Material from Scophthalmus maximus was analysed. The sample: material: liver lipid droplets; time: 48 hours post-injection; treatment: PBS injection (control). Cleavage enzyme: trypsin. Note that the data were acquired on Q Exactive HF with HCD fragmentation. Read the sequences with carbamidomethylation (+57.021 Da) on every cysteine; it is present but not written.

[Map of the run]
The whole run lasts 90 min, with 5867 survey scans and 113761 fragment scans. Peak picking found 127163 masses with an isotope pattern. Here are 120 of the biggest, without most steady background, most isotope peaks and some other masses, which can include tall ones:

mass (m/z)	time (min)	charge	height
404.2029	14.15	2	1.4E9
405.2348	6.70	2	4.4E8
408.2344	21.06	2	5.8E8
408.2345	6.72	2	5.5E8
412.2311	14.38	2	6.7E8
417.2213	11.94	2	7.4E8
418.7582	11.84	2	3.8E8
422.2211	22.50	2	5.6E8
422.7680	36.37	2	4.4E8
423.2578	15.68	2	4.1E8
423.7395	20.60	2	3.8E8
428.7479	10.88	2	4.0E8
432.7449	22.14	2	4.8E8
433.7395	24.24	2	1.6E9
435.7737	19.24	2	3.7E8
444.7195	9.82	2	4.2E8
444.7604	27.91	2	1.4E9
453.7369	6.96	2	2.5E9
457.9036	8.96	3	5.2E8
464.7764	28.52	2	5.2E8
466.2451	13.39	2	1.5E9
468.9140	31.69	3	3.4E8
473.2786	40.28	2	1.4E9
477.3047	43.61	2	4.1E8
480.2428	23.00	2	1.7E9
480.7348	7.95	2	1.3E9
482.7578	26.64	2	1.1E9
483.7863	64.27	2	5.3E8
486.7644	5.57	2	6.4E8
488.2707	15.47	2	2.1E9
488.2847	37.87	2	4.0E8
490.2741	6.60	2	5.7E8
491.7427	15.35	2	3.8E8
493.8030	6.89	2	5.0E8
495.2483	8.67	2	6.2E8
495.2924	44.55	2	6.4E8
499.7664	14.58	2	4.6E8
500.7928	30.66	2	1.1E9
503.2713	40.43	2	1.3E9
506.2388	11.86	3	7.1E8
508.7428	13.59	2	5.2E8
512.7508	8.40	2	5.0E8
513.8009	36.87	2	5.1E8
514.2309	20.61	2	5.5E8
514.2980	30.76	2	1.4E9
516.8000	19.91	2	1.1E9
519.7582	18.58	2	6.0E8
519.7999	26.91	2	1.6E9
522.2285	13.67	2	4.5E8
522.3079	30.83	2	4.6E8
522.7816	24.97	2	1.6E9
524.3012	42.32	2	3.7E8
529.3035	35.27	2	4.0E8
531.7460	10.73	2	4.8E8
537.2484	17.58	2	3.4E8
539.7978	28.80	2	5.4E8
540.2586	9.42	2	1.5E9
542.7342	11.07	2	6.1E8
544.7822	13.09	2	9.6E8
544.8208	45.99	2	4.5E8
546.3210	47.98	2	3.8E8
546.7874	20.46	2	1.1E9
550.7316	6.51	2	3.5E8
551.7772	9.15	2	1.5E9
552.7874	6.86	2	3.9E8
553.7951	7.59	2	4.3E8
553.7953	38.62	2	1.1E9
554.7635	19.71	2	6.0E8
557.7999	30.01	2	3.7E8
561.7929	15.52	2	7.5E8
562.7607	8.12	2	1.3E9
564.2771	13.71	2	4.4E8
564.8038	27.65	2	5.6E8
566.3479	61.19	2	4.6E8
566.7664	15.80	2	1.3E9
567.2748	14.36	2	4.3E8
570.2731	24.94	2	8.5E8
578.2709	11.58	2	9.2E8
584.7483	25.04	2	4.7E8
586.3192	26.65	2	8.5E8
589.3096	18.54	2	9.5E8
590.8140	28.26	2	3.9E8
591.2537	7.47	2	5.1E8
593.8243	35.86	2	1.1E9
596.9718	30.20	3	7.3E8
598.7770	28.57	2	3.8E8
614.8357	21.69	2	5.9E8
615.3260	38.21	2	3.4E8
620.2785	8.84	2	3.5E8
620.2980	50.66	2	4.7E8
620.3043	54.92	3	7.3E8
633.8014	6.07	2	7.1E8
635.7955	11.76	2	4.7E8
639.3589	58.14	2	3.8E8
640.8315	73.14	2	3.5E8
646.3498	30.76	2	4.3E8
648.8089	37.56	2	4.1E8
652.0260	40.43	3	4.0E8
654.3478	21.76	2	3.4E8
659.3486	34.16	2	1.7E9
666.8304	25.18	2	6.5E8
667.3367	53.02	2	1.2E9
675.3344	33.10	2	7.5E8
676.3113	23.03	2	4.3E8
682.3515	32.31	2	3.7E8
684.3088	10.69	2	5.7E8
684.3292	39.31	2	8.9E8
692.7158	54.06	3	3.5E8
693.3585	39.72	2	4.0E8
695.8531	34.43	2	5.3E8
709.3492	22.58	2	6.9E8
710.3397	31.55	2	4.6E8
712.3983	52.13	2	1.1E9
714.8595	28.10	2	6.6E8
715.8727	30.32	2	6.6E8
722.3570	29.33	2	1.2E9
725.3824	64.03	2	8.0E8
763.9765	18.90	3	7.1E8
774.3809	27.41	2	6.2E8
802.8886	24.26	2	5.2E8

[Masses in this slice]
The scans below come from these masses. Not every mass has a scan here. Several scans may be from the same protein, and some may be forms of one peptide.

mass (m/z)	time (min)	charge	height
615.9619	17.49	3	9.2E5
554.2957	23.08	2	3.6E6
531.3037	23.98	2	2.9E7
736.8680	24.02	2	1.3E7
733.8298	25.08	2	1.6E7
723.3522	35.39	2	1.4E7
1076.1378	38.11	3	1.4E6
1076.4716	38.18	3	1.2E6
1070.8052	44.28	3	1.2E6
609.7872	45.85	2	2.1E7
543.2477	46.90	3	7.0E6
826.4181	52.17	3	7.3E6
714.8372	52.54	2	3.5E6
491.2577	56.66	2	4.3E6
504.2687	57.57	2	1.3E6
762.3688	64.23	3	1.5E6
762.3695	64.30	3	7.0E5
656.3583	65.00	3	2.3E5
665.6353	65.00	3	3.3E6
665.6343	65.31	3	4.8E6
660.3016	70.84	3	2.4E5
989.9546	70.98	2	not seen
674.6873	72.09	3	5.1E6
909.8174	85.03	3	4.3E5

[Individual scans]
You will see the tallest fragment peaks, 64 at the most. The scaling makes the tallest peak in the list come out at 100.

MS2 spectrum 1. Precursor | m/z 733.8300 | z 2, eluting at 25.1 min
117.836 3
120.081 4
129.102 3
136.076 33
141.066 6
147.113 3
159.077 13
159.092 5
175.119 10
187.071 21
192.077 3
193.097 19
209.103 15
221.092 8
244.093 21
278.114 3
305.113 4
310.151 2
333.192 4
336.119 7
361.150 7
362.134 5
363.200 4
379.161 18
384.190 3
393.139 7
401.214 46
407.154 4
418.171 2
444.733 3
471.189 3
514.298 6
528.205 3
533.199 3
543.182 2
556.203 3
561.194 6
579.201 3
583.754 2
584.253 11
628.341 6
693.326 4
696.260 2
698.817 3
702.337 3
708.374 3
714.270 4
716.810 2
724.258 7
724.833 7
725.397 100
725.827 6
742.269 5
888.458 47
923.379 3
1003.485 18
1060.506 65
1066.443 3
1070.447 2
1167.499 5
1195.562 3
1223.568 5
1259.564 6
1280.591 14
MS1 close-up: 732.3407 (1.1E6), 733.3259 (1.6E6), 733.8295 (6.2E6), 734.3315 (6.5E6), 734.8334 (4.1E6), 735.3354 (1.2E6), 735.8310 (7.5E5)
Ions assigned: Imm-Y 136.076, a2 159.077, y1 175.119, b2 187.071, internal GY-CO 193.097, internal GY 221.092, b3 244.093, internal GYG 278.114, internal YGD 336.119, y6 2+ 363.200, a4 379.161, y3-NH3 384.190, internal GYGD 393.139, y3 401.214, b4 407.154, y7 2+ 444.733, y4 514.298, b6-H2O 561.194, b6 579.201, y5 628.341, y6-NH3 708.374, a7 714.270, b7-H2O 724.258, y6 725.397, b7 742.269, y7 888.458, y8 1003.485, y9 1060.506, b10 1066.443, y10 1223.568, y11 1280.591
Likeliest peptide: GEGYGDYPNLPER (confidence 0.99)
From: NADH dehydrogenase [ubiquinone] 1 beta subcomplex subunit 8, mitochondrial (F2P81_022423, A0A6A4S2J0)

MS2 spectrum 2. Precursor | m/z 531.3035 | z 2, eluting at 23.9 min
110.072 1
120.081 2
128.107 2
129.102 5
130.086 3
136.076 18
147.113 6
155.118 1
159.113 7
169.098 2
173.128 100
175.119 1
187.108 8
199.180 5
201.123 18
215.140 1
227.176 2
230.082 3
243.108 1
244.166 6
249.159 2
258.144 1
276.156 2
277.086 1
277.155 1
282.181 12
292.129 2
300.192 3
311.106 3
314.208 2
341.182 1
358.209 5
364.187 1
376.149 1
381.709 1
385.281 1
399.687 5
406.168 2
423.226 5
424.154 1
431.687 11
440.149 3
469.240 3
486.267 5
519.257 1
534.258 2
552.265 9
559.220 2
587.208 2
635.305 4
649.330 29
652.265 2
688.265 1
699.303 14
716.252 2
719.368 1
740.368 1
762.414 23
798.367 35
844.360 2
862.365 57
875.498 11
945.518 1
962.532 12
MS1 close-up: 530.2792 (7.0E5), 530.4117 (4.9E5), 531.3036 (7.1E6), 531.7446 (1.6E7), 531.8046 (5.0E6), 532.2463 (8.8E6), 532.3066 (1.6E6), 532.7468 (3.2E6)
Ions assigned: y1-H2O 129.102, y1-NH3 130.086, Imm-Y 136.076, y1 147.113, a2 159.113, b2-H2O 169.098, b2 187.108, y2 244.166, b3-H2O 282.181, b3 300.192, internal SLL 314.208, y3-NH3 341.182, y3 358.209, y6 2+ 381.709, y4-NH3 469.240, y4 486.267, internal LYQN 519.257, y5 649.330, y6 762.414, y7 875.498, y8 962.532
Likeliest peptide: VSLLYQNPK (confidence 0.99)
From: Alpha-1,4 glucan phosphorylase (F2P81_003108, A0A2U9CHR3)
Apparently also in the isolation window: SIYM[Oxidation]EFEK, 2+, precursor 531.74. Ions: b2 201.123, y2 276.156, b3 364.187, y3 423.226, y4 552.265, y5 699.303, y6 862.365

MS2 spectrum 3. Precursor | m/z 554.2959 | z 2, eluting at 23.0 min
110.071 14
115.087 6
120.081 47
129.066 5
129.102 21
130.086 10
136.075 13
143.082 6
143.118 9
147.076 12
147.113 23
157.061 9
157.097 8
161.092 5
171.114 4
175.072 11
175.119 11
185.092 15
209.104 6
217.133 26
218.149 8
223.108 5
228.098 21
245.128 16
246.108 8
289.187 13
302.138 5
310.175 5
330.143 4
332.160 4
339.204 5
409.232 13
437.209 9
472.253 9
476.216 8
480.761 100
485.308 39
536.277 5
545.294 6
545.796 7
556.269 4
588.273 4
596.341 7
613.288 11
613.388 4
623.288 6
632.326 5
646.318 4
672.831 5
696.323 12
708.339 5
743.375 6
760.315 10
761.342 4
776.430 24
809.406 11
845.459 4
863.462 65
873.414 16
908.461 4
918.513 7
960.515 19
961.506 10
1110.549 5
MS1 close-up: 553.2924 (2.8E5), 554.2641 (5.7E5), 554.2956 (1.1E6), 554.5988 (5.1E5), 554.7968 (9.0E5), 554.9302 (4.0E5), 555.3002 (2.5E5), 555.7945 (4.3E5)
Ions assigned: internal AA-CO 115.087, Imm-F 120.081, y1-H2O 129.102, y1-NH3 130.086, Imm-Y 136.075, internal AA 143.082, internal VA-CO 143.118, y1 147.113, internal PS-CO 157.097, internal VA 171.114, internal PS 185.092, a2 217.133, y2 218.149, b2 245.128, y3 289.187, b3 332.160, internal PVAA 339.204, internal PSYQ 476.216, y9 2+ 480.761, y5 485.308, precursor-H2O 2+ 545.294, precursor-H2O 2+ isotope 545.796, y6-NH3 596.341, b5 623.288, y7 776.430, y8-H2O 845.459, y8 863.462, b8-NH3 873.414, y9 960.515
Likeliest peptide: FPSYQPVAAK (confidence 0.99)
From: NADH dehydrogenase [ubiquinone] 1 beta subcomplex subunit 8, mitochondrial (F2P81_022423, A0A6A4S2J0)
Apparently also in the isolation window: SSAAGIDSVIM[Oxidation]GM[Oxidation]PHR, 3+, precursor 554.26. Ions: b2 175.072, y1 175.119, b3 246.108, y3 409.232, y4 556.269, y5 613.288

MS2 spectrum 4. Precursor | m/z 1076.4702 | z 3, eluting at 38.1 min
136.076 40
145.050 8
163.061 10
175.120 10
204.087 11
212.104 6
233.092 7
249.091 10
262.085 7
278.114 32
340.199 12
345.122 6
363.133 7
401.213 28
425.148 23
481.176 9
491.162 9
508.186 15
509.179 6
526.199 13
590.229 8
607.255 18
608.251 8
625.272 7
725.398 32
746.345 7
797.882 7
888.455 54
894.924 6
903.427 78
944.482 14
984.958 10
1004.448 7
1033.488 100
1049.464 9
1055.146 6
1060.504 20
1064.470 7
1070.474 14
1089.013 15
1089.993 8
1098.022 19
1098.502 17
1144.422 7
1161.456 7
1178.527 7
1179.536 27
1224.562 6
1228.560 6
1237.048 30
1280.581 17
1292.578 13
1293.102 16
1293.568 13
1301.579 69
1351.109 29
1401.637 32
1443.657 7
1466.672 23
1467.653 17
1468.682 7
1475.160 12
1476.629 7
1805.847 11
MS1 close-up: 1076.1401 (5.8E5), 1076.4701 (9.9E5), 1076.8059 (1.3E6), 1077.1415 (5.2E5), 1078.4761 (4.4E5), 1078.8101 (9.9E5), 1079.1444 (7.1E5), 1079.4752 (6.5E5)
Ions assigned: Imm-Y 136.076, y1 175.120, internal PN 212.104, internal M[Oxidation]T 249.091, internal NM[Oxidation] 262.085, b2 278.114, internal PNK 340.199, internal NM[Oxidation]T-H2O 345.122, internal NM[Oxidation]T 363.133, y3 401.213, b3 425.148, b4-H2O 508.186, b4-NH3 509.179, b4 526.199, b5-H2O 607.255, b5-NH3 608.251, b5 625.272, y6 725.398, y14 2+ 797.882, y7 888.455, y16-NH3 2+ 894.924, y16 2+ 903.427, y17 2+ 984.958, y18 2+ 1033.488, y9 1060.504, precursor-NH3 3+ 1070.474, y19-H2O 2+ 1089.013, y19 2+ 1098.022, b9-NH3 1144.422, b9 1161.456, y20 2+ 1179.536, y21-NH3 2+ 1228.560, y21 2+ 1237.048, y11 1280.581, y22-H2O 2+ 1292.578, y22 2+ 1301.579, y23 2+ 1351.109, y24 2+ 1401.637, y13 1466.672, y25 2+ 1475.160, y16 1805.847
Likeliest peptide: YNM[Oxidation]TVEDYEPYPNKGEGYGDYPNLPER picked at isotope +1 (confidence 0.99)
From: NADH dehydrogenase [ubiquinone] 1 beta subcomplex subunit 8, mitochondrial (F2P81_022423, A0A6A4S2J0)

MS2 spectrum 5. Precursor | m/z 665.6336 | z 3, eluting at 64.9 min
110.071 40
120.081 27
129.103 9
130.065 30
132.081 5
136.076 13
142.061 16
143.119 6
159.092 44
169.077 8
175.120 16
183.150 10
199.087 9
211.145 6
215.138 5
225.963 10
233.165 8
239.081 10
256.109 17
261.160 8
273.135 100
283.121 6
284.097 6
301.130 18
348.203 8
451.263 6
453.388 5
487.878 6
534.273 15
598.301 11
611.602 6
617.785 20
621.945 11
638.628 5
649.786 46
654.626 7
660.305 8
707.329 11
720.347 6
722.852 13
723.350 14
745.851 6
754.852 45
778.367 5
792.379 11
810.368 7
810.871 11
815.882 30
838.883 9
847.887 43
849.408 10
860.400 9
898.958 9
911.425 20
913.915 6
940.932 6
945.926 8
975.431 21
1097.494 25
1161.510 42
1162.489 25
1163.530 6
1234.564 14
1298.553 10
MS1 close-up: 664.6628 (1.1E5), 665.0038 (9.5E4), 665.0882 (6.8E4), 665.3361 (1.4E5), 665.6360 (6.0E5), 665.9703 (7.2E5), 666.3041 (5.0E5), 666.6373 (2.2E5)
Ions assigned: Imm-H 110.071, Imm-F 120.081, Imm-Y 136.076, Imm-W 159.092, y1 175.120, internal PI-CO 183.150, internal PI 211.145, a2 273.135, b2-H2O 283.121, b2-NH3 284.097, b2 301.130, internal PIH 348.203, y3 451.263, y4 598.301, y9-CH4SO 2+ 617.785, y9 2+ 649.786, y11-CH4SO 2+ 722.852, y11-CH4SO 2+ isotope 723.350, y11-H2O 2+ 745.851, y11 2+ 754.852, y12-H2O 2+ 810.368, y12-NH3 2+ 810.871, y13-CH4SO 2+ 815.882, y13-H2O 2+ 838.883, y13 2+ 847.887, y6 860.400, y7-CH4SO 911.425, y14 2+ 940.932, y7 975.431, y8 1161.510, y9-CH4SO 1234.564, y9 1298.553
Likeliest peptide: NWGEPIHWDFDM[Oxidation]YIR (confidence 0.99)
From: NADH dehydrogenase [ubiquinone] 1 beta subcomplex subunit 8, mitochondrial (F2P81_022423, A0A6A4S2J0)

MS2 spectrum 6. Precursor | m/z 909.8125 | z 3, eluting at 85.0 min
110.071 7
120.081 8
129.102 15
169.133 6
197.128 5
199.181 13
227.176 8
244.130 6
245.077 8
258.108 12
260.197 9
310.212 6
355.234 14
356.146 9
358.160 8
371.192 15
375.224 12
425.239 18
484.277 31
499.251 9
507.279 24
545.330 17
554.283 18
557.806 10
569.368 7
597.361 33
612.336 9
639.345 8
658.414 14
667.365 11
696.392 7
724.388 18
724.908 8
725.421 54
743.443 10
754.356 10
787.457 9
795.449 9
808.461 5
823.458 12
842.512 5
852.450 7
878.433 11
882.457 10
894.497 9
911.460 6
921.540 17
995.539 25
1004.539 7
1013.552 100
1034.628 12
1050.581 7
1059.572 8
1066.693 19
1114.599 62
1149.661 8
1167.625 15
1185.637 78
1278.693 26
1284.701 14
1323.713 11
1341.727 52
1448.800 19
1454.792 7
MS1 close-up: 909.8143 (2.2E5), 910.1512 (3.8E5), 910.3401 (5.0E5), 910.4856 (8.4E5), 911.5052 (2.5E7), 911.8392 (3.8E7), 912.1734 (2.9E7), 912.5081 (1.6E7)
Ions assigned: none
Likeliest peptide: unidentified

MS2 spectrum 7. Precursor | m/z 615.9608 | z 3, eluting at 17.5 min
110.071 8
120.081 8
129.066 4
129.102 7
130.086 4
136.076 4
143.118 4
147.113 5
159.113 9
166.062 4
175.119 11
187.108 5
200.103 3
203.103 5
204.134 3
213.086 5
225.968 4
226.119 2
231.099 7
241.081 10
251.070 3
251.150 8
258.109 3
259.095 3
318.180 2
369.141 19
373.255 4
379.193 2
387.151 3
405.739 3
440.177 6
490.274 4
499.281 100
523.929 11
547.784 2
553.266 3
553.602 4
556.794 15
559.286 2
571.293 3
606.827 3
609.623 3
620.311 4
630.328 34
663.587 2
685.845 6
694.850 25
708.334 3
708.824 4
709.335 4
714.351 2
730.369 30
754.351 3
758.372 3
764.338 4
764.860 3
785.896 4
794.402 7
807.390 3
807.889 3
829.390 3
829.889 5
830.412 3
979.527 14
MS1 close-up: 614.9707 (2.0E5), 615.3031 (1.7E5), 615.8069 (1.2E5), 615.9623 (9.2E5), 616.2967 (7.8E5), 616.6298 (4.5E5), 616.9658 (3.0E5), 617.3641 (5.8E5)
Ions assigned: Imm-F 120.081, y1 175.119, y4-NH3 2+ 200.103, internal DP 213.086, internal PQ 226.119, a2 231.099, b2-H2O 241.081, internal EQ 258.109, b2 259.095, b3-H2O 369.141, b3 387.151, b4-H2O 440.177, y9-H2O 2+ 490.274, y9 2+ 499.281, y10-H2O 2+ 547.784, y10 2+ 556.794, y11 2+ 630.328, y12-H2O 2+ 685.845, y12 2+ 694.850, y13 2+ 730.369, y14 2+ 794.402
Likeliest peptide: EEQAEFDPQTVRPGSR (confidence 0.90)
From: ubiquitinyl hydrolase 1 (usp9, A0A8D3DPZ0)

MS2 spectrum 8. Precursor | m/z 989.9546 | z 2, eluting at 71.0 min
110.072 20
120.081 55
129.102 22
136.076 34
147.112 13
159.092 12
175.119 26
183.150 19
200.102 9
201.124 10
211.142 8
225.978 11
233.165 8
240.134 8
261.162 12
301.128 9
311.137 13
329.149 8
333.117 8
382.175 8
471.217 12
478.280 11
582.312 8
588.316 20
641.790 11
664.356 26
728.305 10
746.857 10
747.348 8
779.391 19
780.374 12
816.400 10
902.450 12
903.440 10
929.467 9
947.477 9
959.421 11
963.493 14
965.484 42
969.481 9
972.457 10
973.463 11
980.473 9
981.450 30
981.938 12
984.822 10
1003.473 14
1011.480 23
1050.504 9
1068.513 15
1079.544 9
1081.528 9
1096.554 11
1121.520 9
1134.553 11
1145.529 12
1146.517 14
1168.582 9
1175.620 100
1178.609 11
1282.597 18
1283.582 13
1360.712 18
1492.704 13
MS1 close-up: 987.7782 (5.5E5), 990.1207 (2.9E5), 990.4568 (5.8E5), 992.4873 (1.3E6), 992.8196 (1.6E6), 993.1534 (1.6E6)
Compared with scan 5, the neutral mass is about 15.98 Da lighter. Shared peaks include that scan's b2 and y1. Moved by the same mass, divided by the ion's charge: scan 5's y4 to 582.312, y8 to 1145.529, y11 2+ to 746.857.
Ions assigned: Imm-H 110.072, Imm-F 120.081, Imm-Y 136.076, Imm-W 159.092, y1 175.119, b2 301.128, y7-H2O 2+ 471.217, y4 582.312, b10 2+ 641.790, y11 2+ 746.857, y7 959.421, precursor-NH3 2+ 981.450, y8 1145.529, y11 1492.704
Likeliest peptide: NWGEPIHWDFDMYIR (confidence 0.90)
From: NADH dehydrogenase [ubiquinone] 1 beta subcomplex subunit 8, mitochondrial (F2P81_022423, A0A6A4S2J0)

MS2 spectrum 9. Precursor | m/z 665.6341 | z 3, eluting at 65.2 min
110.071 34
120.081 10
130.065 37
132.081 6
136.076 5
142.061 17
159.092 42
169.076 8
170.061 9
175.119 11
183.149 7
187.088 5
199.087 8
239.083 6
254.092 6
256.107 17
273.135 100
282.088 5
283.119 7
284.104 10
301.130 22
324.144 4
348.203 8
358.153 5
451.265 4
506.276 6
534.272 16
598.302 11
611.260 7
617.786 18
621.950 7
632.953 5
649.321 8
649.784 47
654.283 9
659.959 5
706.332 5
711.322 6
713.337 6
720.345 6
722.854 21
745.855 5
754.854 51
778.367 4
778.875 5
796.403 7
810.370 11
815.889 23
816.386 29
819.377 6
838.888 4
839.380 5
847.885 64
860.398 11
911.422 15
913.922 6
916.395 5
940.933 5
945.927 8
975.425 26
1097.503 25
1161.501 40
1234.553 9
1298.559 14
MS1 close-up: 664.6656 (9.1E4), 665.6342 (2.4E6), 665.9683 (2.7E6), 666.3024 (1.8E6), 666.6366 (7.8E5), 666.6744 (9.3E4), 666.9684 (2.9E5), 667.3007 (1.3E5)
Same precursor as scan 5 and at about the same time. Recurring here: scan 5's y6, y7, y8, y9, y9 2+, y11 2+, y13 2+ and y14 2+.
Ions assigned: Imm-H 110.071, Imm-F 120.081, Imm-Y 136.076, Imm-W 159.092, y1 175.119, a2 273.135, b2-H2O 283.119, b2-NH3 284.104, b2 301.130, internal HW 324.144, internal PIH 348.203, b3 358.153, y3 451.265, y4 598.302, y9-CH4SO 2+ 617.786, y9 2+ 649.784, precursor-NH3 3+ 659.959, y10 2+ 706.332, y5 713.337, y11-CH4SO 2+ 722.854, y11-H2O 2+ 745.855, y11 2+ 754.854, y6-CH4SO 796.403, y12-H2O 2+ 810.370, y13-CH4SO 2+ 815.889, b7-H2O 816.386, y12 2+ 819.377, y13-H2O 2+ 838.888, y13-NH3 2+ 839.380, y13 2+ 847.885, y6 860.398, y7-CH4SO 911.422, y14 2+ 940.933, y7 975.425, y8-CH4SO 1097.503, y8 1161.501, y9 1298.559
Likeliest peptide: NWGEPIHWDFDM[Oxidation]YIR (confidence 0.99)
From: NADH dehydrogenase [ubiquinone] 1 beta subcomplex subunit 8, mitochondrial (F2P81_022423, A0A6A4S2J0)

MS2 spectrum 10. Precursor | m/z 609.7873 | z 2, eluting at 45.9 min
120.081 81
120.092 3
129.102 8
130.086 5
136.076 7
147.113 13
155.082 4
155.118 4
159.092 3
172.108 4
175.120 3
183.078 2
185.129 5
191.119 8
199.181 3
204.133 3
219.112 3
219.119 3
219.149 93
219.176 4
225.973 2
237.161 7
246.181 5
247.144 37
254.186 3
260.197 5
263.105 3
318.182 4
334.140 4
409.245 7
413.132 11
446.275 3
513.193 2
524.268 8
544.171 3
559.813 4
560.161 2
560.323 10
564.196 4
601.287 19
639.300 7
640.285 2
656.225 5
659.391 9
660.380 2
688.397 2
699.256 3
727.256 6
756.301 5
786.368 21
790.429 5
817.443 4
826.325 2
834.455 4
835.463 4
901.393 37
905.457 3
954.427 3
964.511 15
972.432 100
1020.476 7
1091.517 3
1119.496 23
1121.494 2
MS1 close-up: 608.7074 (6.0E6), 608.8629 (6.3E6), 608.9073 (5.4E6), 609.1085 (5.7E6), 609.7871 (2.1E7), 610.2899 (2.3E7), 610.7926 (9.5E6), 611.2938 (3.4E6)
Ions assigned: Imm-F 120.081, y1-H2O 129.102, y1-NH3 130.086, Imm-Y 136.076, y1 147.113, internal FA-CO 191.119, internal FA 219.112, a2 219.149, y2 246.181, b2 247.144, b3 318.182, internal FAD 334.140, y3 409.245, y4 524.268, y5 639.300, y6 786.368, y7 901.393, y8-H2O 954.427, y8 972.432, y9 1119.496
Likeliest peptide: VFADFDDYVK (confidence 0.99)
From: Alpha-1,4 glucan phosphorylase (F2P81_003108, A0A2U9CHR3)
Apparently also in the isolation window: QADDMVNWLK, 2+, precursor 610.29. Ions: y2 260.197, y3 446.275, y5 659.391, y6 790.429, y7 905.457, y8 1020.476, y9 1091.517

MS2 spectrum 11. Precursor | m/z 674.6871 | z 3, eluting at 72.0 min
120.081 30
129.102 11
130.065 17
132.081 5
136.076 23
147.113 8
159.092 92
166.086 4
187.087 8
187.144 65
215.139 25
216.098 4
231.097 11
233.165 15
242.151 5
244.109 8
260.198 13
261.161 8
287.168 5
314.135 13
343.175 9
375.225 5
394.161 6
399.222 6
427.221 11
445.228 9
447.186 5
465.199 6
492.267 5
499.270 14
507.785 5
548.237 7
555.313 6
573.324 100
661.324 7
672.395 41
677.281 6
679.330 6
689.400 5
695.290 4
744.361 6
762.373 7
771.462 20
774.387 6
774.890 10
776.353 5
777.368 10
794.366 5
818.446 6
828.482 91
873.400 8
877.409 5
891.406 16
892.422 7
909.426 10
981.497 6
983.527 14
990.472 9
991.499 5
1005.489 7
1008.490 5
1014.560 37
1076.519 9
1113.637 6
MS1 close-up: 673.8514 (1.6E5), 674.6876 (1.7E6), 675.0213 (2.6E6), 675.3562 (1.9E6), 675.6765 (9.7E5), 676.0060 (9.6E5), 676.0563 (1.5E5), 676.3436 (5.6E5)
Ions assigned: y1-H2O 129.102, Imm-Y 136.076, y1 147.113, Imm-W 159.092, a2 187.144, b2 215.139, internal TE 231.097, internal WG 244.109, y2 260.198, y5 2+ 287.168, internal PTD 314.135, internal VWG 343.175, y3 375.225, internal TEY 394.161, b4-H2O 427.221, b4 445.228, internal TEYA 465.199, y9-NH3 2+ 499.270, y9 2+ 507.785, y5-H2O 555.313, y5 573.324, b6-H2O 661.324, y6 672.395, b6 679.330, b7-H2O 762.373, y7 771.462, y8 828.482, b8-H2O 891.406, b8 909.426, b9-H2O 990.472, b9 1008.490, y9 1014.560, y10 1113.637
Likeliest peptide: TITEYATEVWGVVPTDLK (confidence 0.99)
From: Alpha-1,4 glucan phosphorylase (F2P81_003108, A0A2U9CHR3)

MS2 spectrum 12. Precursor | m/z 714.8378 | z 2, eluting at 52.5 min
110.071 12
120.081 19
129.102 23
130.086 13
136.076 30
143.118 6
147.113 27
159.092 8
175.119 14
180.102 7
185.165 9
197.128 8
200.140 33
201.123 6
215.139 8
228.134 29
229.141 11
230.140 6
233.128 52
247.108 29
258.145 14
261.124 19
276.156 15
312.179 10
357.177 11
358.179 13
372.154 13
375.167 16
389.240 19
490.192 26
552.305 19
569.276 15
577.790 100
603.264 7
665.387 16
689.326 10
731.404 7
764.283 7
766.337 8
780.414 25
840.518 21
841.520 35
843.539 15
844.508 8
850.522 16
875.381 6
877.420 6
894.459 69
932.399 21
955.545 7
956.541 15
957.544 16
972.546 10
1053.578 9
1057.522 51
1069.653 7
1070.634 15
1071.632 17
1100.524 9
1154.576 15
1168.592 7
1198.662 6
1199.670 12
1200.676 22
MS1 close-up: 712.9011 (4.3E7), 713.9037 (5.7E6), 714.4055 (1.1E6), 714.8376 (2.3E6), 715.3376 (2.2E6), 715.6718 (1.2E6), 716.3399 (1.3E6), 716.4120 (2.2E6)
Ions assigned: y1-H2O 129.102, y1-NH3 130.086, Imm-Y 136.076, y1 147.113, internal YP-CO 233.128, a2 247.108, y2-H2O 258.145, internal YP 261.124, y2 276.156, b3 372.154, internal PYN 375.167, y3 389.240, internal PYND 490.192, y4 552.305, y9-NH3 2+ 569.276, y9 2+ 577.790, y5 665.387, b6 764.283, internal PYNDLY 766.337, y6 780.414, y7 894.459, y8 1057.522, y9 1154.576
Likeliest peptide: [Gln->pyro-Glu]-QYPYNDLYLEK (confidence 0.99)
From: NADH dehydrogenase [ubiquinone] 1 beta subcomplex subunit 8, mitochondrial (F2P81_022423, A0A6A4S2J0)

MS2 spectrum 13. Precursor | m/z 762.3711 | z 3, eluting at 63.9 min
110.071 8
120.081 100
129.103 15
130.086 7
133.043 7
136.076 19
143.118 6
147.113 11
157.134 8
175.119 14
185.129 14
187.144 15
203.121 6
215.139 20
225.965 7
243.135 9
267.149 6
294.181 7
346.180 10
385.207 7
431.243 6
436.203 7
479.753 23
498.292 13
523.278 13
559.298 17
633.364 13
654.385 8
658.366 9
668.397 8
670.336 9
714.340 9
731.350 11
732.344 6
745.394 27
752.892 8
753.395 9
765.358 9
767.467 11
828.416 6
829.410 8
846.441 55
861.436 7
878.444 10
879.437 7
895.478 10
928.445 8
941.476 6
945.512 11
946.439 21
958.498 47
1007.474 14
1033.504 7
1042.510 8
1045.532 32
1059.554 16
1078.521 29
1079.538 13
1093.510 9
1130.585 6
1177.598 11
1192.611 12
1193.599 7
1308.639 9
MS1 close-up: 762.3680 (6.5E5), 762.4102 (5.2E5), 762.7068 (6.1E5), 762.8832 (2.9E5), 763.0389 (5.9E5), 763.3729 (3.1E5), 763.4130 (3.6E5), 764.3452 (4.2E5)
Ions assigned: Imm-F 120.081, y1-H2O 129.103, y1-NH3 130.086, y1 147.113, y2 294.181, y8 2+ 479.753, y9 2+ 523.278, y5 633.364, y11 2+ 670.336, b6 731.350, y7 861.436, y8-NH3 941.476, b9 946.439, y8 958.498, y9 1045.532, b10 1093.510, y10 1192.611
Likeliest peptide: QVM[Oxidation]DQITGGFFSPNNPELFK (confidence 0.90)
From: Alpha-1,4 glucan phosphorylase (F2P81_003108, A0A2U9CHR3)

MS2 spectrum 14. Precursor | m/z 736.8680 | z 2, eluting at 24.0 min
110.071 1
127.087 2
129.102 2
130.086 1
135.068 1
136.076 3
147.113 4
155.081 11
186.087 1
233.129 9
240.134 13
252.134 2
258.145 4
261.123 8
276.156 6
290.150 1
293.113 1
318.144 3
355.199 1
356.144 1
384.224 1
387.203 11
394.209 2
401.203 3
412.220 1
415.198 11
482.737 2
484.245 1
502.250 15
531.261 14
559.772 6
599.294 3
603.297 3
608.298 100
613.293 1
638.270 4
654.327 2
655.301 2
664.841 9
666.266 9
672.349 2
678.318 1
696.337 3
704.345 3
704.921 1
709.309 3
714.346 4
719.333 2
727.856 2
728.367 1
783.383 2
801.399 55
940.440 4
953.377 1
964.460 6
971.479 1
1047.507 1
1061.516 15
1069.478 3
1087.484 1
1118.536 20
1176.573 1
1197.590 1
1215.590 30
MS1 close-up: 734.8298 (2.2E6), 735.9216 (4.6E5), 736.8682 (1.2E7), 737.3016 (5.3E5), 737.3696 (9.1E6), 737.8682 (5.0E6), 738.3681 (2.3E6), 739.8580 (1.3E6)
Ions assigned: internal PG-CO 127.087, y1-H2O 129.102, y1-NH3 130.086, Imm-Y 136.076, y1 147.113, internal PG 155.081, internal PY-CO 233.129, b3-H2O 240.134, internal PGP 252.134, b3 258.145, internal PY 261.123, y2 276.156, internal GPY 318.144, b4 355.199, internal PEE 356.144, a5 384.224, b5-H2O 394.209, y7 2+ 401.203, b5 412.220, internal PGPY 415.198, y8 2+ 482.737, y4-H2O 484.245, y4 502.250, y9 2+ 531.261, y10 2+ 559.772, y11-H2O 2+ 599.294, y5 603.297, y11 2+ 608.298, b7-H2O 654.327, y12 2+ 664.841, y6 704.345, precursor-H2O 2+ 727.856, y7-H2O 783.383, y7 801.399, y8 964.460, b10 971.479, y9 1061.516, y10 1118.536, y11 1215.590
Likeliest peptide: GSLPGPYPTTPEEK (confidence 0.99)
From: NADH dehydrogenase [ubiquinone] 1 beta subcomplex subunit 8, mitochondrial (F2P81_022423, A0A6A4S2J0)

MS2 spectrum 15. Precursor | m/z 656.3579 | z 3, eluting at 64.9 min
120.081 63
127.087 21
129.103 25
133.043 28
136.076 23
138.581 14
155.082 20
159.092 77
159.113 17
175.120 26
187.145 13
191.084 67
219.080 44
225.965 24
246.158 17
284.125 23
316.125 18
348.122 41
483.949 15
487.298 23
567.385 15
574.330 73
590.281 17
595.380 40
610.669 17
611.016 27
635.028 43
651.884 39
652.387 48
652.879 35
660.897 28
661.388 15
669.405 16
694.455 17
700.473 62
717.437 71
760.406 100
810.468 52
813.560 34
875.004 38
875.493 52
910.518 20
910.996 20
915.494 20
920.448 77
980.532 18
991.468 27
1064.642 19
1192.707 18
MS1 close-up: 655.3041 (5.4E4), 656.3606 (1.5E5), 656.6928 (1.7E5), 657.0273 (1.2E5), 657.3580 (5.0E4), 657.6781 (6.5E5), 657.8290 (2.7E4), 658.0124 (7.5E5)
Ions assigned: b2-CH4SO 155.082, Imm-W 159.092, y1 175.120, a2 191.084, b2 219.080, b3-CH4SO 284.125, b3 348.122, precursor-CH4SO 3+ 635.028, y11-H2O 2+ 651.884, y11-NH3 2+ 652.387, y11 2+ 660.897, y6 700.473, y12 2+ 717.437, y13 2+ 810.468, y7 813.560, y14 2+ 875.004, y15 2+ 910.518, y9 1064.642, y10 1192.707
Likeliest peptide: M[Oxidation]AEWIQQNHILSIVLR (confidence 0.99)
From: ubiquitinyl hydrolase 1 (usp9, A0A8D3DPZ0)

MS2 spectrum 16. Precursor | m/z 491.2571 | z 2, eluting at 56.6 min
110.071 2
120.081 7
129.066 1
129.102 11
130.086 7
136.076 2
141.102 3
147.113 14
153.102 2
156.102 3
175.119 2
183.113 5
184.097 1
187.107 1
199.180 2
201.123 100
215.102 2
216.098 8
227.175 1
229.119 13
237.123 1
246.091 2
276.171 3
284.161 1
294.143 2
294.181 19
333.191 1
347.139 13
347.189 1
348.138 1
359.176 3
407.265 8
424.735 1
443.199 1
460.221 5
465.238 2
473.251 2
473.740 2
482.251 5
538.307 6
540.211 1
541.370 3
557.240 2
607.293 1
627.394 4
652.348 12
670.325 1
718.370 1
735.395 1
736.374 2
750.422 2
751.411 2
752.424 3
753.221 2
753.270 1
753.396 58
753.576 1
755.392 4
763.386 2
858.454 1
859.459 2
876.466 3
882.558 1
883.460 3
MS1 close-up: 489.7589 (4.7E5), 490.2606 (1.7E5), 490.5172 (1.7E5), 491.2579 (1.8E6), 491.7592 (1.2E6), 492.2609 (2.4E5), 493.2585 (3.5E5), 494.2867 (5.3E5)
Ions assigned: Imm-F 120.081, y1-H2O 129.102, y1-NH3 130.086, y1 147.113, a2 201.123, internal TN 216.098, b2 229.119, internal NM 246.091, y2-H2O 276.171, y2 294.181, internal TNM 347.139, internal NML 359.176, y3 407.265, y7-H2O 2+ 424.735, internal LTNM 460.221, precursor-H2O 2+ 482.251, y4 538.307, b5-H2O 557.240, y5 652.348, b6-H2O 670.325, y6-NH3 736.374, y6 753.396
Likeliest peptide: DLTNMLFK (confidence 0.99)
From: Alpha-1,4 glucan phosphorylase (F2P81_003108, A0A2U9CHR3)

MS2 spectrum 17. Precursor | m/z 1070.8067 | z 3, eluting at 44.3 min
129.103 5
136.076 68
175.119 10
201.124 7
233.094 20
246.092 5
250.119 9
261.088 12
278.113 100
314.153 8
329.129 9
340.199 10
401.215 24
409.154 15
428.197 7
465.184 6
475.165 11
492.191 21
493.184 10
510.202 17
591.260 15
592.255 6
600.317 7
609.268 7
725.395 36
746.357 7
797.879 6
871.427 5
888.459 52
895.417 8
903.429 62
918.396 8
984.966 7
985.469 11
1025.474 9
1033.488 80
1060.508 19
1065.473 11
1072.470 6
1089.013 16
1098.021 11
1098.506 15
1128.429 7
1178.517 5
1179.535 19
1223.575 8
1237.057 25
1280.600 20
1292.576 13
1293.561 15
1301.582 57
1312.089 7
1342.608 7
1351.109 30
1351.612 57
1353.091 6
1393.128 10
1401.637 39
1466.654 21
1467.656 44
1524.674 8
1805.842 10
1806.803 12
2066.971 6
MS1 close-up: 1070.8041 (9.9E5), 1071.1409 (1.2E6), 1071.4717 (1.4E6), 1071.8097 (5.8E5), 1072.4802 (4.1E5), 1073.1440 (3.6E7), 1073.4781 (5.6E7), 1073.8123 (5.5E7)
Against scan 1, this peptide measures about 1743.75 Da heavier. The peaks in common include scan 1's y1, y3, y6, y7, y9, y10 and y11.
Ions assigned: Imm-Y 136.076, y1 175.119, internal TV 201.124, internal MT 233.094, internal NM 246.092, a2 250.119, b2-NH3 261.088, b2 278.113, internal PNK 340.199, y3 401.215, b3 409.154, b4-H2O 492.191, b4-NH3 493.184, b4 510.202, b5-H2O 591.260, b5-NH3 592.255, internal PYPNK 600.317, b5 609.268, y6 725.395, y14 2+ 797.879, y7-NH3 871.427, y7 888.459, y16 2+ 903.429, y17 2+ 984.966, y8-H2O 985.469, y18 2+ 1033.488, y9 1060.508, y19-H2O 2+ 1089.013, y19 2+ 1098.021, b9-NH3 1128.429, y20 2+ 1179.535, y10 1223.575, y21 2+ 1237.057, y11 1280.600, y22-H2O 2+ 1292.576, y22 2+ 1301.582, y23-NH3 2+ 1342.608, y23 2+ 1351.109, y23 2+ isotope 1351.612, y24-NH3 2+ 1393.128, y24 2+ 1401.637, y13 1466.654, y16 1805.842
Likeliest peptide: YNMTVEDYEPYPNKGEGYGDYPNLPER (confidence 0.99)
From: NADH dehydrogenase [ubiquinone] 1 beta subcomplex subunit 8, mitochondrial (F2P81_022423, A0A6A4S2J0)

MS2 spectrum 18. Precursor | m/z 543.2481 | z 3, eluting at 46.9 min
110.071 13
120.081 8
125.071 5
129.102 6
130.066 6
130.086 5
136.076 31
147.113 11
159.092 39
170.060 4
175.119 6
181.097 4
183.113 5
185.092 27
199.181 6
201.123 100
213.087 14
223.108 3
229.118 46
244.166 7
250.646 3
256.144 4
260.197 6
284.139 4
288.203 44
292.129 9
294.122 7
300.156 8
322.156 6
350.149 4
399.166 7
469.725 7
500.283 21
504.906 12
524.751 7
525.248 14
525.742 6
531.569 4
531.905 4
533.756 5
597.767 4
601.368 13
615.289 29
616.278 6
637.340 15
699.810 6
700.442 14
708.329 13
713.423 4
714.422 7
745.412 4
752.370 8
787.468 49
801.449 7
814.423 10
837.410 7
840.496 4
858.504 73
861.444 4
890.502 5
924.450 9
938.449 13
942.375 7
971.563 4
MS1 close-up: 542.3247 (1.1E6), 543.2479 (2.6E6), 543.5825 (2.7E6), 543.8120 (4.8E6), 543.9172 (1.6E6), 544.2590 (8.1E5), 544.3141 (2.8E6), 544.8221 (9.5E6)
Ions assigned: Imm-H 110.071, Imm-Y 136.076, Imm-W 159.092, y1 175.119, a2 185.092, b2 213.087, y4 2+ 250.646, y2 288.203, b3 399.166, y7 2+ 469.725, y4 500.283, y11 3+ 504.906, y8-H2O 2+ 524.751, y8-NH3 2+ 525.248, y8 2+ 533.756, y9 2+ 615.289, y5 637.340, y10-NH3 2+ 699.810, y10 2+ 708.329, y6 752.370, y7 938.449
Likeliest peptide: DPWYQWDHPDLR (confidence 0.99)
From: NADH dehydrogenase [ubiquinone] 1 beta subcomplex subunit 8, mitochondrial (F2P81_022423, A0A6A4S2J0)
Apparently also in the isolation window: DLASVNNLLK, 2+, precursor 543.81. Ions: y1 147.113, b2 229.118, y2 260.197, b3 300.156, y5 601.368, y7 787.468, y8 858.504

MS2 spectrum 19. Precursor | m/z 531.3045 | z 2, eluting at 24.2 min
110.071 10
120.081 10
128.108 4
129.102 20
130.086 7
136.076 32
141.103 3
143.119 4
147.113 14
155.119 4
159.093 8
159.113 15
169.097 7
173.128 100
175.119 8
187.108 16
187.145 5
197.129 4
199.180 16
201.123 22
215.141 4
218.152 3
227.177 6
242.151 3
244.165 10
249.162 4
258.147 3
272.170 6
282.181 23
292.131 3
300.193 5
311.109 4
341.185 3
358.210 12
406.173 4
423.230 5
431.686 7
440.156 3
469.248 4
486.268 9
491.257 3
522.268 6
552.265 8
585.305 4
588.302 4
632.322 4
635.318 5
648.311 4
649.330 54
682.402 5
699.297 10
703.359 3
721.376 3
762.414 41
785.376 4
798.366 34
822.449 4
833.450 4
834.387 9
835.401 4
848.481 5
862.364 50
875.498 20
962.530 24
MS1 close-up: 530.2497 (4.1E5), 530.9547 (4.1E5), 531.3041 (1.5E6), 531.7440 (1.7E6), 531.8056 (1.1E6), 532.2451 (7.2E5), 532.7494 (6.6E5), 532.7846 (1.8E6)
Same precursor as scan 2 and at about the same time. Shared peaks include that scan's y1, y2, y3, y4, y5, y6, y7 and y8.
Ions assigned: y1-H2O 129.102, y1-NH3 130.086, Imm-Y 136.076, y1 147.113, a2 159.113, b2-H2O 169.097, b2 187.108, y2 244.165, b3-H2O 282.181, b3 300.193, y3-NH3 341.185, y3 358.210, internal YQN 406.173, y4 486.268, y5 649.330, y6 762.414, y7 875.498, y8 962.530
Likeliest peptide: VSLLYQNPK (confidence 0.99)
From: Alpha-1,4 glucan phosphorylase (F2P81_003108, A0A2U9CHR3)

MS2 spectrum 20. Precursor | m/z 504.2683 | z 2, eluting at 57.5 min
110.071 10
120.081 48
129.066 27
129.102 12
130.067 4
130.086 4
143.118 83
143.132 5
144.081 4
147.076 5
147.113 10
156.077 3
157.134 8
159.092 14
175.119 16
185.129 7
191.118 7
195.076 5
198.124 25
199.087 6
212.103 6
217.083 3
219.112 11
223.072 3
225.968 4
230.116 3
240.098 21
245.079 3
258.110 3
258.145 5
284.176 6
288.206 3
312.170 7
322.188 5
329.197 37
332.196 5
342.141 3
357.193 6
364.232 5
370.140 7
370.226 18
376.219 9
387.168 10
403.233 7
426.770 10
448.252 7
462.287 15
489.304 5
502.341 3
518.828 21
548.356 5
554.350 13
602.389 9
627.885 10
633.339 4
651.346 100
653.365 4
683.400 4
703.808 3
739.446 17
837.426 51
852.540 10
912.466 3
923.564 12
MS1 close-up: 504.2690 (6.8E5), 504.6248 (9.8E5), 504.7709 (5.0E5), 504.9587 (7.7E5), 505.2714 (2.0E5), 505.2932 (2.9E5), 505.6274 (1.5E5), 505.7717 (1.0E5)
Ions assigned: none
Likeliest peptide: no reliable match
Several fragments fit a peptide of similar m/z: EQFALALHLITQK, 3+, precursor 504.62. Ions: y1 147.113, b2 258.110, y3 376.219, y4 489.304, y5 602.389, y6 739.446, y8 923.564

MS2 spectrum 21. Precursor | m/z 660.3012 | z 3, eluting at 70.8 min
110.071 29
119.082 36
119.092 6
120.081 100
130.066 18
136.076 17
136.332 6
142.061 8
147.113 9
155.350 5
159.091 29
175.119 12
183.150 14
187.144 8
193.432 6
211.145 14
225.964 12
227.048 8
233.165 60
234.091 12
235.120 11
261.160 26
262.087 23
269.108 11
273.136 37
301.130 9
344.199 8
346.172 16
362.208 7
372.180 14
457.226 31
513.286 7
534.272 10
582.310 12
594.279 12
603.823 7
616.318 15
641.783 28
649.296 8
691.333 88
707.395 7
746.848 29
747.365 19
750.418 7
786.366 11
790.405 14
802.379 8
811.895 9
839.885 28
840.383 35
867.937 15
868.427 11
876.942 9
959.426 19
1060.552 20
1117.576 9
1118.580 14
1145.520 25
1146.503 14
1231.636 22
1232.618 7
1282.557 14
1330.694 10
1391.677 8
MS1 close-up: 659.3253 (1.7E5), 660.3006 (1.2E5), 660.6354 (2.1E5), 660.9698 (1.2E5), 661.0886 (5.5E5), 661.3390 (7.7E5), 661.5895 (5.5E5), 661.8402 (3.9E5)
Same neutral mass as scan 8, at another charge and at about the same time. Shared peaks include scan 8's b2, b10 2+, y1, y4, y7, y8 and y11 2+.
Ions assigned: Imm-H 110.071, Imm-F 120.081, Imm-Y 136.076, Imm-W 159.091, y1 175.119, a2 273.136, b2 301.130, y4 582.310, b10 2+ 641.783, y11 2+ 746.848, y12-H2O 2+ 802.379, y13 2+ 839.885, y13 2+ isotope 840.383, y7 959.426, y8 1145.520, b10 1282.557
Likeliest peptide: NWGEPIHWDFDMYIR (confidence 0.99)
From: NADH dehydrogenase [ubiquinone] 1 beta subcomplex subunit 8, mitochondrial (F2P81_022423, A0A6A4S2J0)

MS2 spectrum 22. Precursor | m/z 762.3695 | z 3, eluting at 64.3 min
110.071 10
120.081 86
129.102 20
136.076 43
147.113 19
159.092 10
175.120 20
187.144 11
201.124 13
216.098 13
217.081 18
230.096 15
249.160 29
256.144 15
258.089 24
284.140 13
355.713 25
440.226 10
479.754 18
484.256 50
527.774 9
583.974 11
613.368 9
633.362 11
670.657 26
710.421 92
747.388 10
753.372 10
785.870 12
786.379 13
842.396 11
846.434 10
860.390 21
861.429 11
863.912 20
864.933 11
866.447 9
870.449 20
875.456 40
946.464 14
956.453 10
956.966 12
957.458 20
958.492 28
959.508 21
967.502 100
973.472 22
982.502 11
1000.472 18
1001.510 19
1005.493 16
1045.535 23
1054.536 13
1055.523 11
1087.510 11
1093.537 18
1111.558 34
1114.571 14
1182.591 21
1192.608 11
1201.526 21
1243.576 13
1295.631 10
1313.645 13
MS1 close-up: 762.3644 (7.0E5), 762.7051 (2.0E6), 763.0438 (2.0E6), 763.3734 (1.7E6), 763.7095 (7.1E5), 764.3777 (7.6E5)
The same precursor as scan 13 and at about the same time. Recurring here: that scan's y1, y5, y8, y8 2+, y9 and y10.
Ions assigned: Imm-F 120.081, y1-H2O 129.102, y1 147.113, y8 2+ 479.754, y5 633.362, y8 958.492, y9 1045.535, y10 1192.608
Likeliest peptide: QVM[Oxidation]DQITGGFFSPNNPELFK (confidence 0.90)
From: Alpha-1,4 glucan phosphorylase (F2P81_003108, A0A2U9CHR3)

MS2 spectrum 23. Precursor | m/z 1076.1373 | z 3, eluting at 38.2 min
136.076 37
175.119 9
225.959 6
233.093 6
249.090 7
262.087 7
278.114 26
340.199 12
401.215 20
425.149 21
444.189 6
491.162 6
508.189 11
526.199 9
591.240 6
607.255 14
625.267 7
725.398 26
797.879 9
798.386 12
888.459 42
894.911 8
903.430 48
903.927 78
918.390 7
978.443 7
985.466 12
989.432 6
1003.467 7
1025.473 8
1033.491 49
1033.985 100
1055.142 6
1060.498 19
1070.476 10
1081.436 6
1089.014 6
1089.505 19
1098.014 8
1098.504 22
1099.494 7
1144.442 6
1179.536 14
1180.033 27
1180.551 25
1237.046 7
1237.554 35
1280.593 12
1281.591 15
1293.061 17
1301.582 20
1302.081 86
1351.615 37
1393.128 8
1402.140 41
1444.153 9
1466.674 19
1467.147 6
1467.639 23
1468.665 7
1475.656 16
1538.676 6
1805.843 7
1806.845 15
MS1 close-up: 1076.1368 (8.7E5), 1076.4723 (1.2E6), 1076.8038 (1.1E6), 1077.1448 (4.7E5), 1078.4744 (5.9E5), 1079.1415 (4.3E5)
Relative to scan 17, the neutral mass is about 15.99 Da heavier. The peaks in common include scan 17's y14 2+, y16, y16 2+, y18 2+, y19 2+, y20 2+, y21 2+ and y22 2+. Moved by the same mass: scan 17's b3 to 425.149, b4 to 526.199, b5 to 625.267.
Ions assigned: Imm-Y 136.076, y1 175.119, internal M[Oxidation]T 249.090, internal NM[Oxidation] 262.087, b2 278.114, internal PNK 340.199, y3 401.215, b3 425.149, b4-H2O 508.189, b4 526.199, b5-H2O 607.255, b5 625.267, y6 725.398, y14 2+ 797.879, y14 2+ isotope 798.386, y7 888.459, y16-NH3 2+ 894.911, y16 2+ 903.430, y16 2+ isotope 903.927, y8-H2O 985.466, y8 1003.467, y18 2+ 1033.491, y18 2+ isotope 1033.985, y9 1060.498, precursor-NH3 3+ 1070.476, y19-H2O 2+ 1089.014, y19-NH3 2+ 1089.505, y19 2+ 1098.014, y20 2+ 1179.536, y20 2+ isotope 1180.033, y21 2+ 1237.046, y11 1280.593, y11 isotope 1281.591, y22-NH3 2+ 1293.061, y22 2+ 1301.582, y24-NH3 2+ 1393.128, y13 1466.674, y16 1805.843, y16 isotope 1806.845
Likeliest peptide: YNM[Oxidation]TVEDYEPYPNKGEGYGDYPNLPER (confidence 0.99)
From: NADH dehydrogenase [ubiquinone] 1 beta subcomplex subunit 8, mitochondrial (F2P81_022423, A0A6A4S2J0)

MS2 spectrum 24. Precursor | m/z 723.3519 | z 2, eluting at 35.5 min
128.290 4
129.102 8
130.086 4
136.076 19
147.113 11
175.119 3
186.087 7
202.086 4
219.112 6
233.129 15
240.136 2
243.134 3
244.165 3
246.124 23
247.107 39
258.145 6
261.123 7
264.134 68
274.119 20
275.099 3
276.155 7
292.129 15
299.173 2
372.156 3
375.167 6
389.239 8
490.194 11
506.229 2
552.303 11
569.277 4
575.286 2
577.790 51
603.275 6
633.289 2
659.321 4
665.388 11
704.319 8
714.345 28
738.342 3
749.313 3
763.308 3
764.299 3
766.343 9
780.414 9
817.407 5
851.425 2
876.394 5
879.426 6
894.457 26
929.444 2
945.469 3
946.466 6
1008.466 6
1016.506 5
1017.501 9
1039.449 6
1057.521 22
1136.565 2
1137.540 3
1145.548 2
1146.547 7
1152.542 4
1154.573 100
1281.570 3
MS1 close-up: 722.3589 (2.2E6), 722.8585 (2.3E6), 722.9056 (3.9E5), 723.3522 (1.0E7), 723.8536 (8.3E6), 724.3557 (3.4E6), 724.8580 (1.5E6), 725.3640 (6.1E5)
Compared with scan 12, the neutral mass is about 17.03 Da heavier. The peaks in common include that scan's y3, y4, y5, y6, y7, y8, y9 and y9 2+.
Ions assigned: y1-H2O 129.102, y1-NH3 130.086, Imm-Y 136.076, y1 147.113, internal YP-CO 233.129, internal LE 243.134, y2-H2O 258.145, internal YP 261.123, a2 264.134, b2-H2O 274.119, b2-NH3 275.099, y2 276.155, b2 292.129, b3-NH3 372.156, internal PYN 375.167, y3 389.239, internal PYND 490.194, y4 552.303, y9-NH3 2+ 569.277, y9 2+ 577.790, internal PYNDL 603.275, y10 2+ 659.321, y5 665.388, precursor-H2O 2+ 714.345, b6-H2O 763.308, internal PYNDLY 766.343, y6 780.414, b7-H2O 876.394, y7 894.457, b8-H2O 1039.449, y8 1057.521, y9-H2O 1136.565, y9-NH3 1137.540, b9-H2O 1152.542, y9 1154.573, b10-H2O 1281.570
Likeliest peptide: QYPYNDLYLEK (confidence 0.99)
From: NADH dehydrogenase [ubiquinone] 1 beta subcomplex subunit 8, mitochondrial (F2P81_022423, A0A6A4S2J0)
Apparently also in the isolation window: ANLEAQIAEAEER, 2+, precursor 722.36. Ions: y1 175.119, b2 186.087, b3 299.173, y6 704.319, y7 817.407, y8 945.469, y9 1016.506, y10 1145.548

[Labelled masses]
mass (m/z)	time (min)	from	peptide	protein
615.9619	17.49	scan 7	EEQAEFDPQTVRPGSR	usp9
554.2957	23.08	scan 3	FPSYQPVAAK	NADH dehydrogenase [ubiquinone] 1 beta subcomplex subunit 8, mitochondrial (A0A6A4S2J0)
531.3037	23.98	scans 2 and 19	VSLLYQNPK	Alpha-1,4 glucan phosphorylase (A0A2U9CHR3)
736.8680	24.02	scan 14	GSLPGPYPTTPEEK	NADH dehydrogenase [ubiquinone] 1 beta subcomplex subunit 8, mitochondrial (A0A6A4S2J0)
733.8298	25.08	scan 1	GEGYGDYPNLPER	NADH dehydrogenase [ubiquinone] 1 beta subcomplex subunit 8, mitochondrial (A0A6A4S2J0)
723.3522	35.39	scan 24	QYPYNDLYLEK	NADH dehydrogenase [ubiquinone] 1 beta subcomplex subunit 8, mitochondrial (A0A6A4S2J0)
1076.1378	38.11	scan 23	YNM[Oxidation]TVEDYEPYPNKGEGYGDYPNLPER	NADH dehydrogenase [ubiquinone] 1 beta subcomplex subunit 8, mitochondrial (A0A6A4S2J0)
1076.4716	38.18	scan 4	YNM[Oxidation]TVEDYEPYPNKGEGYGDYPNLPER picked at isotope +1	NADH dehydrogenase [ubiquinone] 1 beta subcomplex subunit 8, mitochondrial (A0A6A4S2J0)
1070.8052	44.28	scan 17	YNMTVEDYEPYPNKGEGYGDYPNLPER	NADH dehydrogenase [ubiquinone] 1 beta subcomplex subunit 8, mitochondrial (A0A6A4S2J0)
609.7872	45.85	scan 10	VFADFDDYVK	Alpha-1,4 glucan phosphorylase (A0A2U9CHR3)
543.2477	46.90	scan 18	DPWYQWDHPDLR	NADH dehydrogenase [ubiquinone] 1 beta subcomplex subunit 8, mitochondrial (A0A6A4S2J0)
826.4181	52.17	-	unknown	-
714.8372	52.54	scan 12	[Gln->pyro-Glu]-QYPYNDLYLEK	NADH dehydrogenase [ubiquinone] 1 beta subcomplex subunit 8, mitochondrial (A0A6A4S2J0)
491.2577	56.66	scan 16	DLTNMLFK	Alpha-1,4 glucan phosphorylase (A0A2U9CHR3)
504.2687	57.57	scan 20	unknown	-
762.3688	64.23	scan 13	QVM[Oxidation]DQITGGFFSPNNPELFK	Alpha-1,4 glucan phosphorylase (A0A2U9CHR3)
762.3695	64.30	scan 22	QVM[Oxidation]DQITGGFFSPNNPELFK	Alpha-1,4 glucan phosphorylase (A0A2U9CHR3)
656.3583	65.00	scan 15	M[Oxidation]AEWIQQNHILSIVLR	usp9
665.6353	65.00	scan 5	NWGEPIHWDFDM[Oxidation]YIR	NADH dehydrogenase [ubiquinone] 1 beta subcomplex subunit 8, mitochondrial (A0A6A4S2J0)
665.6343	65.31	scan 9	NWGEPIHWDFDM[Oxidation]YIR	NADH dehydrogenase [ubiquinone] 1 beta subcomplex subunit 8, mitochondrial (A0A6A4S2J0)
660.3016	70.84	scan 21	NWGEPIHWDFDMYIR	NADH dehydrogenase [ubiquinone] 1 beta subcomplex subunit 8, mitochondrial (A0A6A4S2J0)
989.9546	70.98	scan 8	NWGEPIHWDFDMYIR	NADH dehydrogenase [ubiquinone] 1 beta subcomplex subunit 8, mitochondrial (A0A6A4S2J0)
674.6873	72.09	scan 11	TITEYATEVWGVVPTDLK	Alpha-1,4 glucan phosphorylase (A0A2U9CHR3)
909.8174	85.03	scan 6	unknown	-

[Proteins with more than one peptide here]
- Scans 1, 3, 4, 5, 8, 9, 12, 14, 17, 18, 21, 23 and 24: 7 peptides of NADH dehydrogenase [ubiquinone] 1 beta subcomplex subunit 8, mitochondrial (F2P81_022423, A0A6A4S2J0). These scans cover residues 37-50, 57-83, 89-100, 102-116 and 152-172 of its 188 residues.
- Scans 2, 10, 11, 13, 16, 19 and 22: 5 peptides of Alpha-1,4 glucan phosphorylase (F2P81_003108, A0A2U9CHR3). These scans cover residues 739-766, 772-781, 786-794 and 815-832 of its 853 residues.
- Scans 7 and 15: 2 peptides of ubiquitinyl hydrolase 1 (usp9, A0A8D3DPZ0). These scans cover residues 389-404 and 649-664 of its 2632 residues.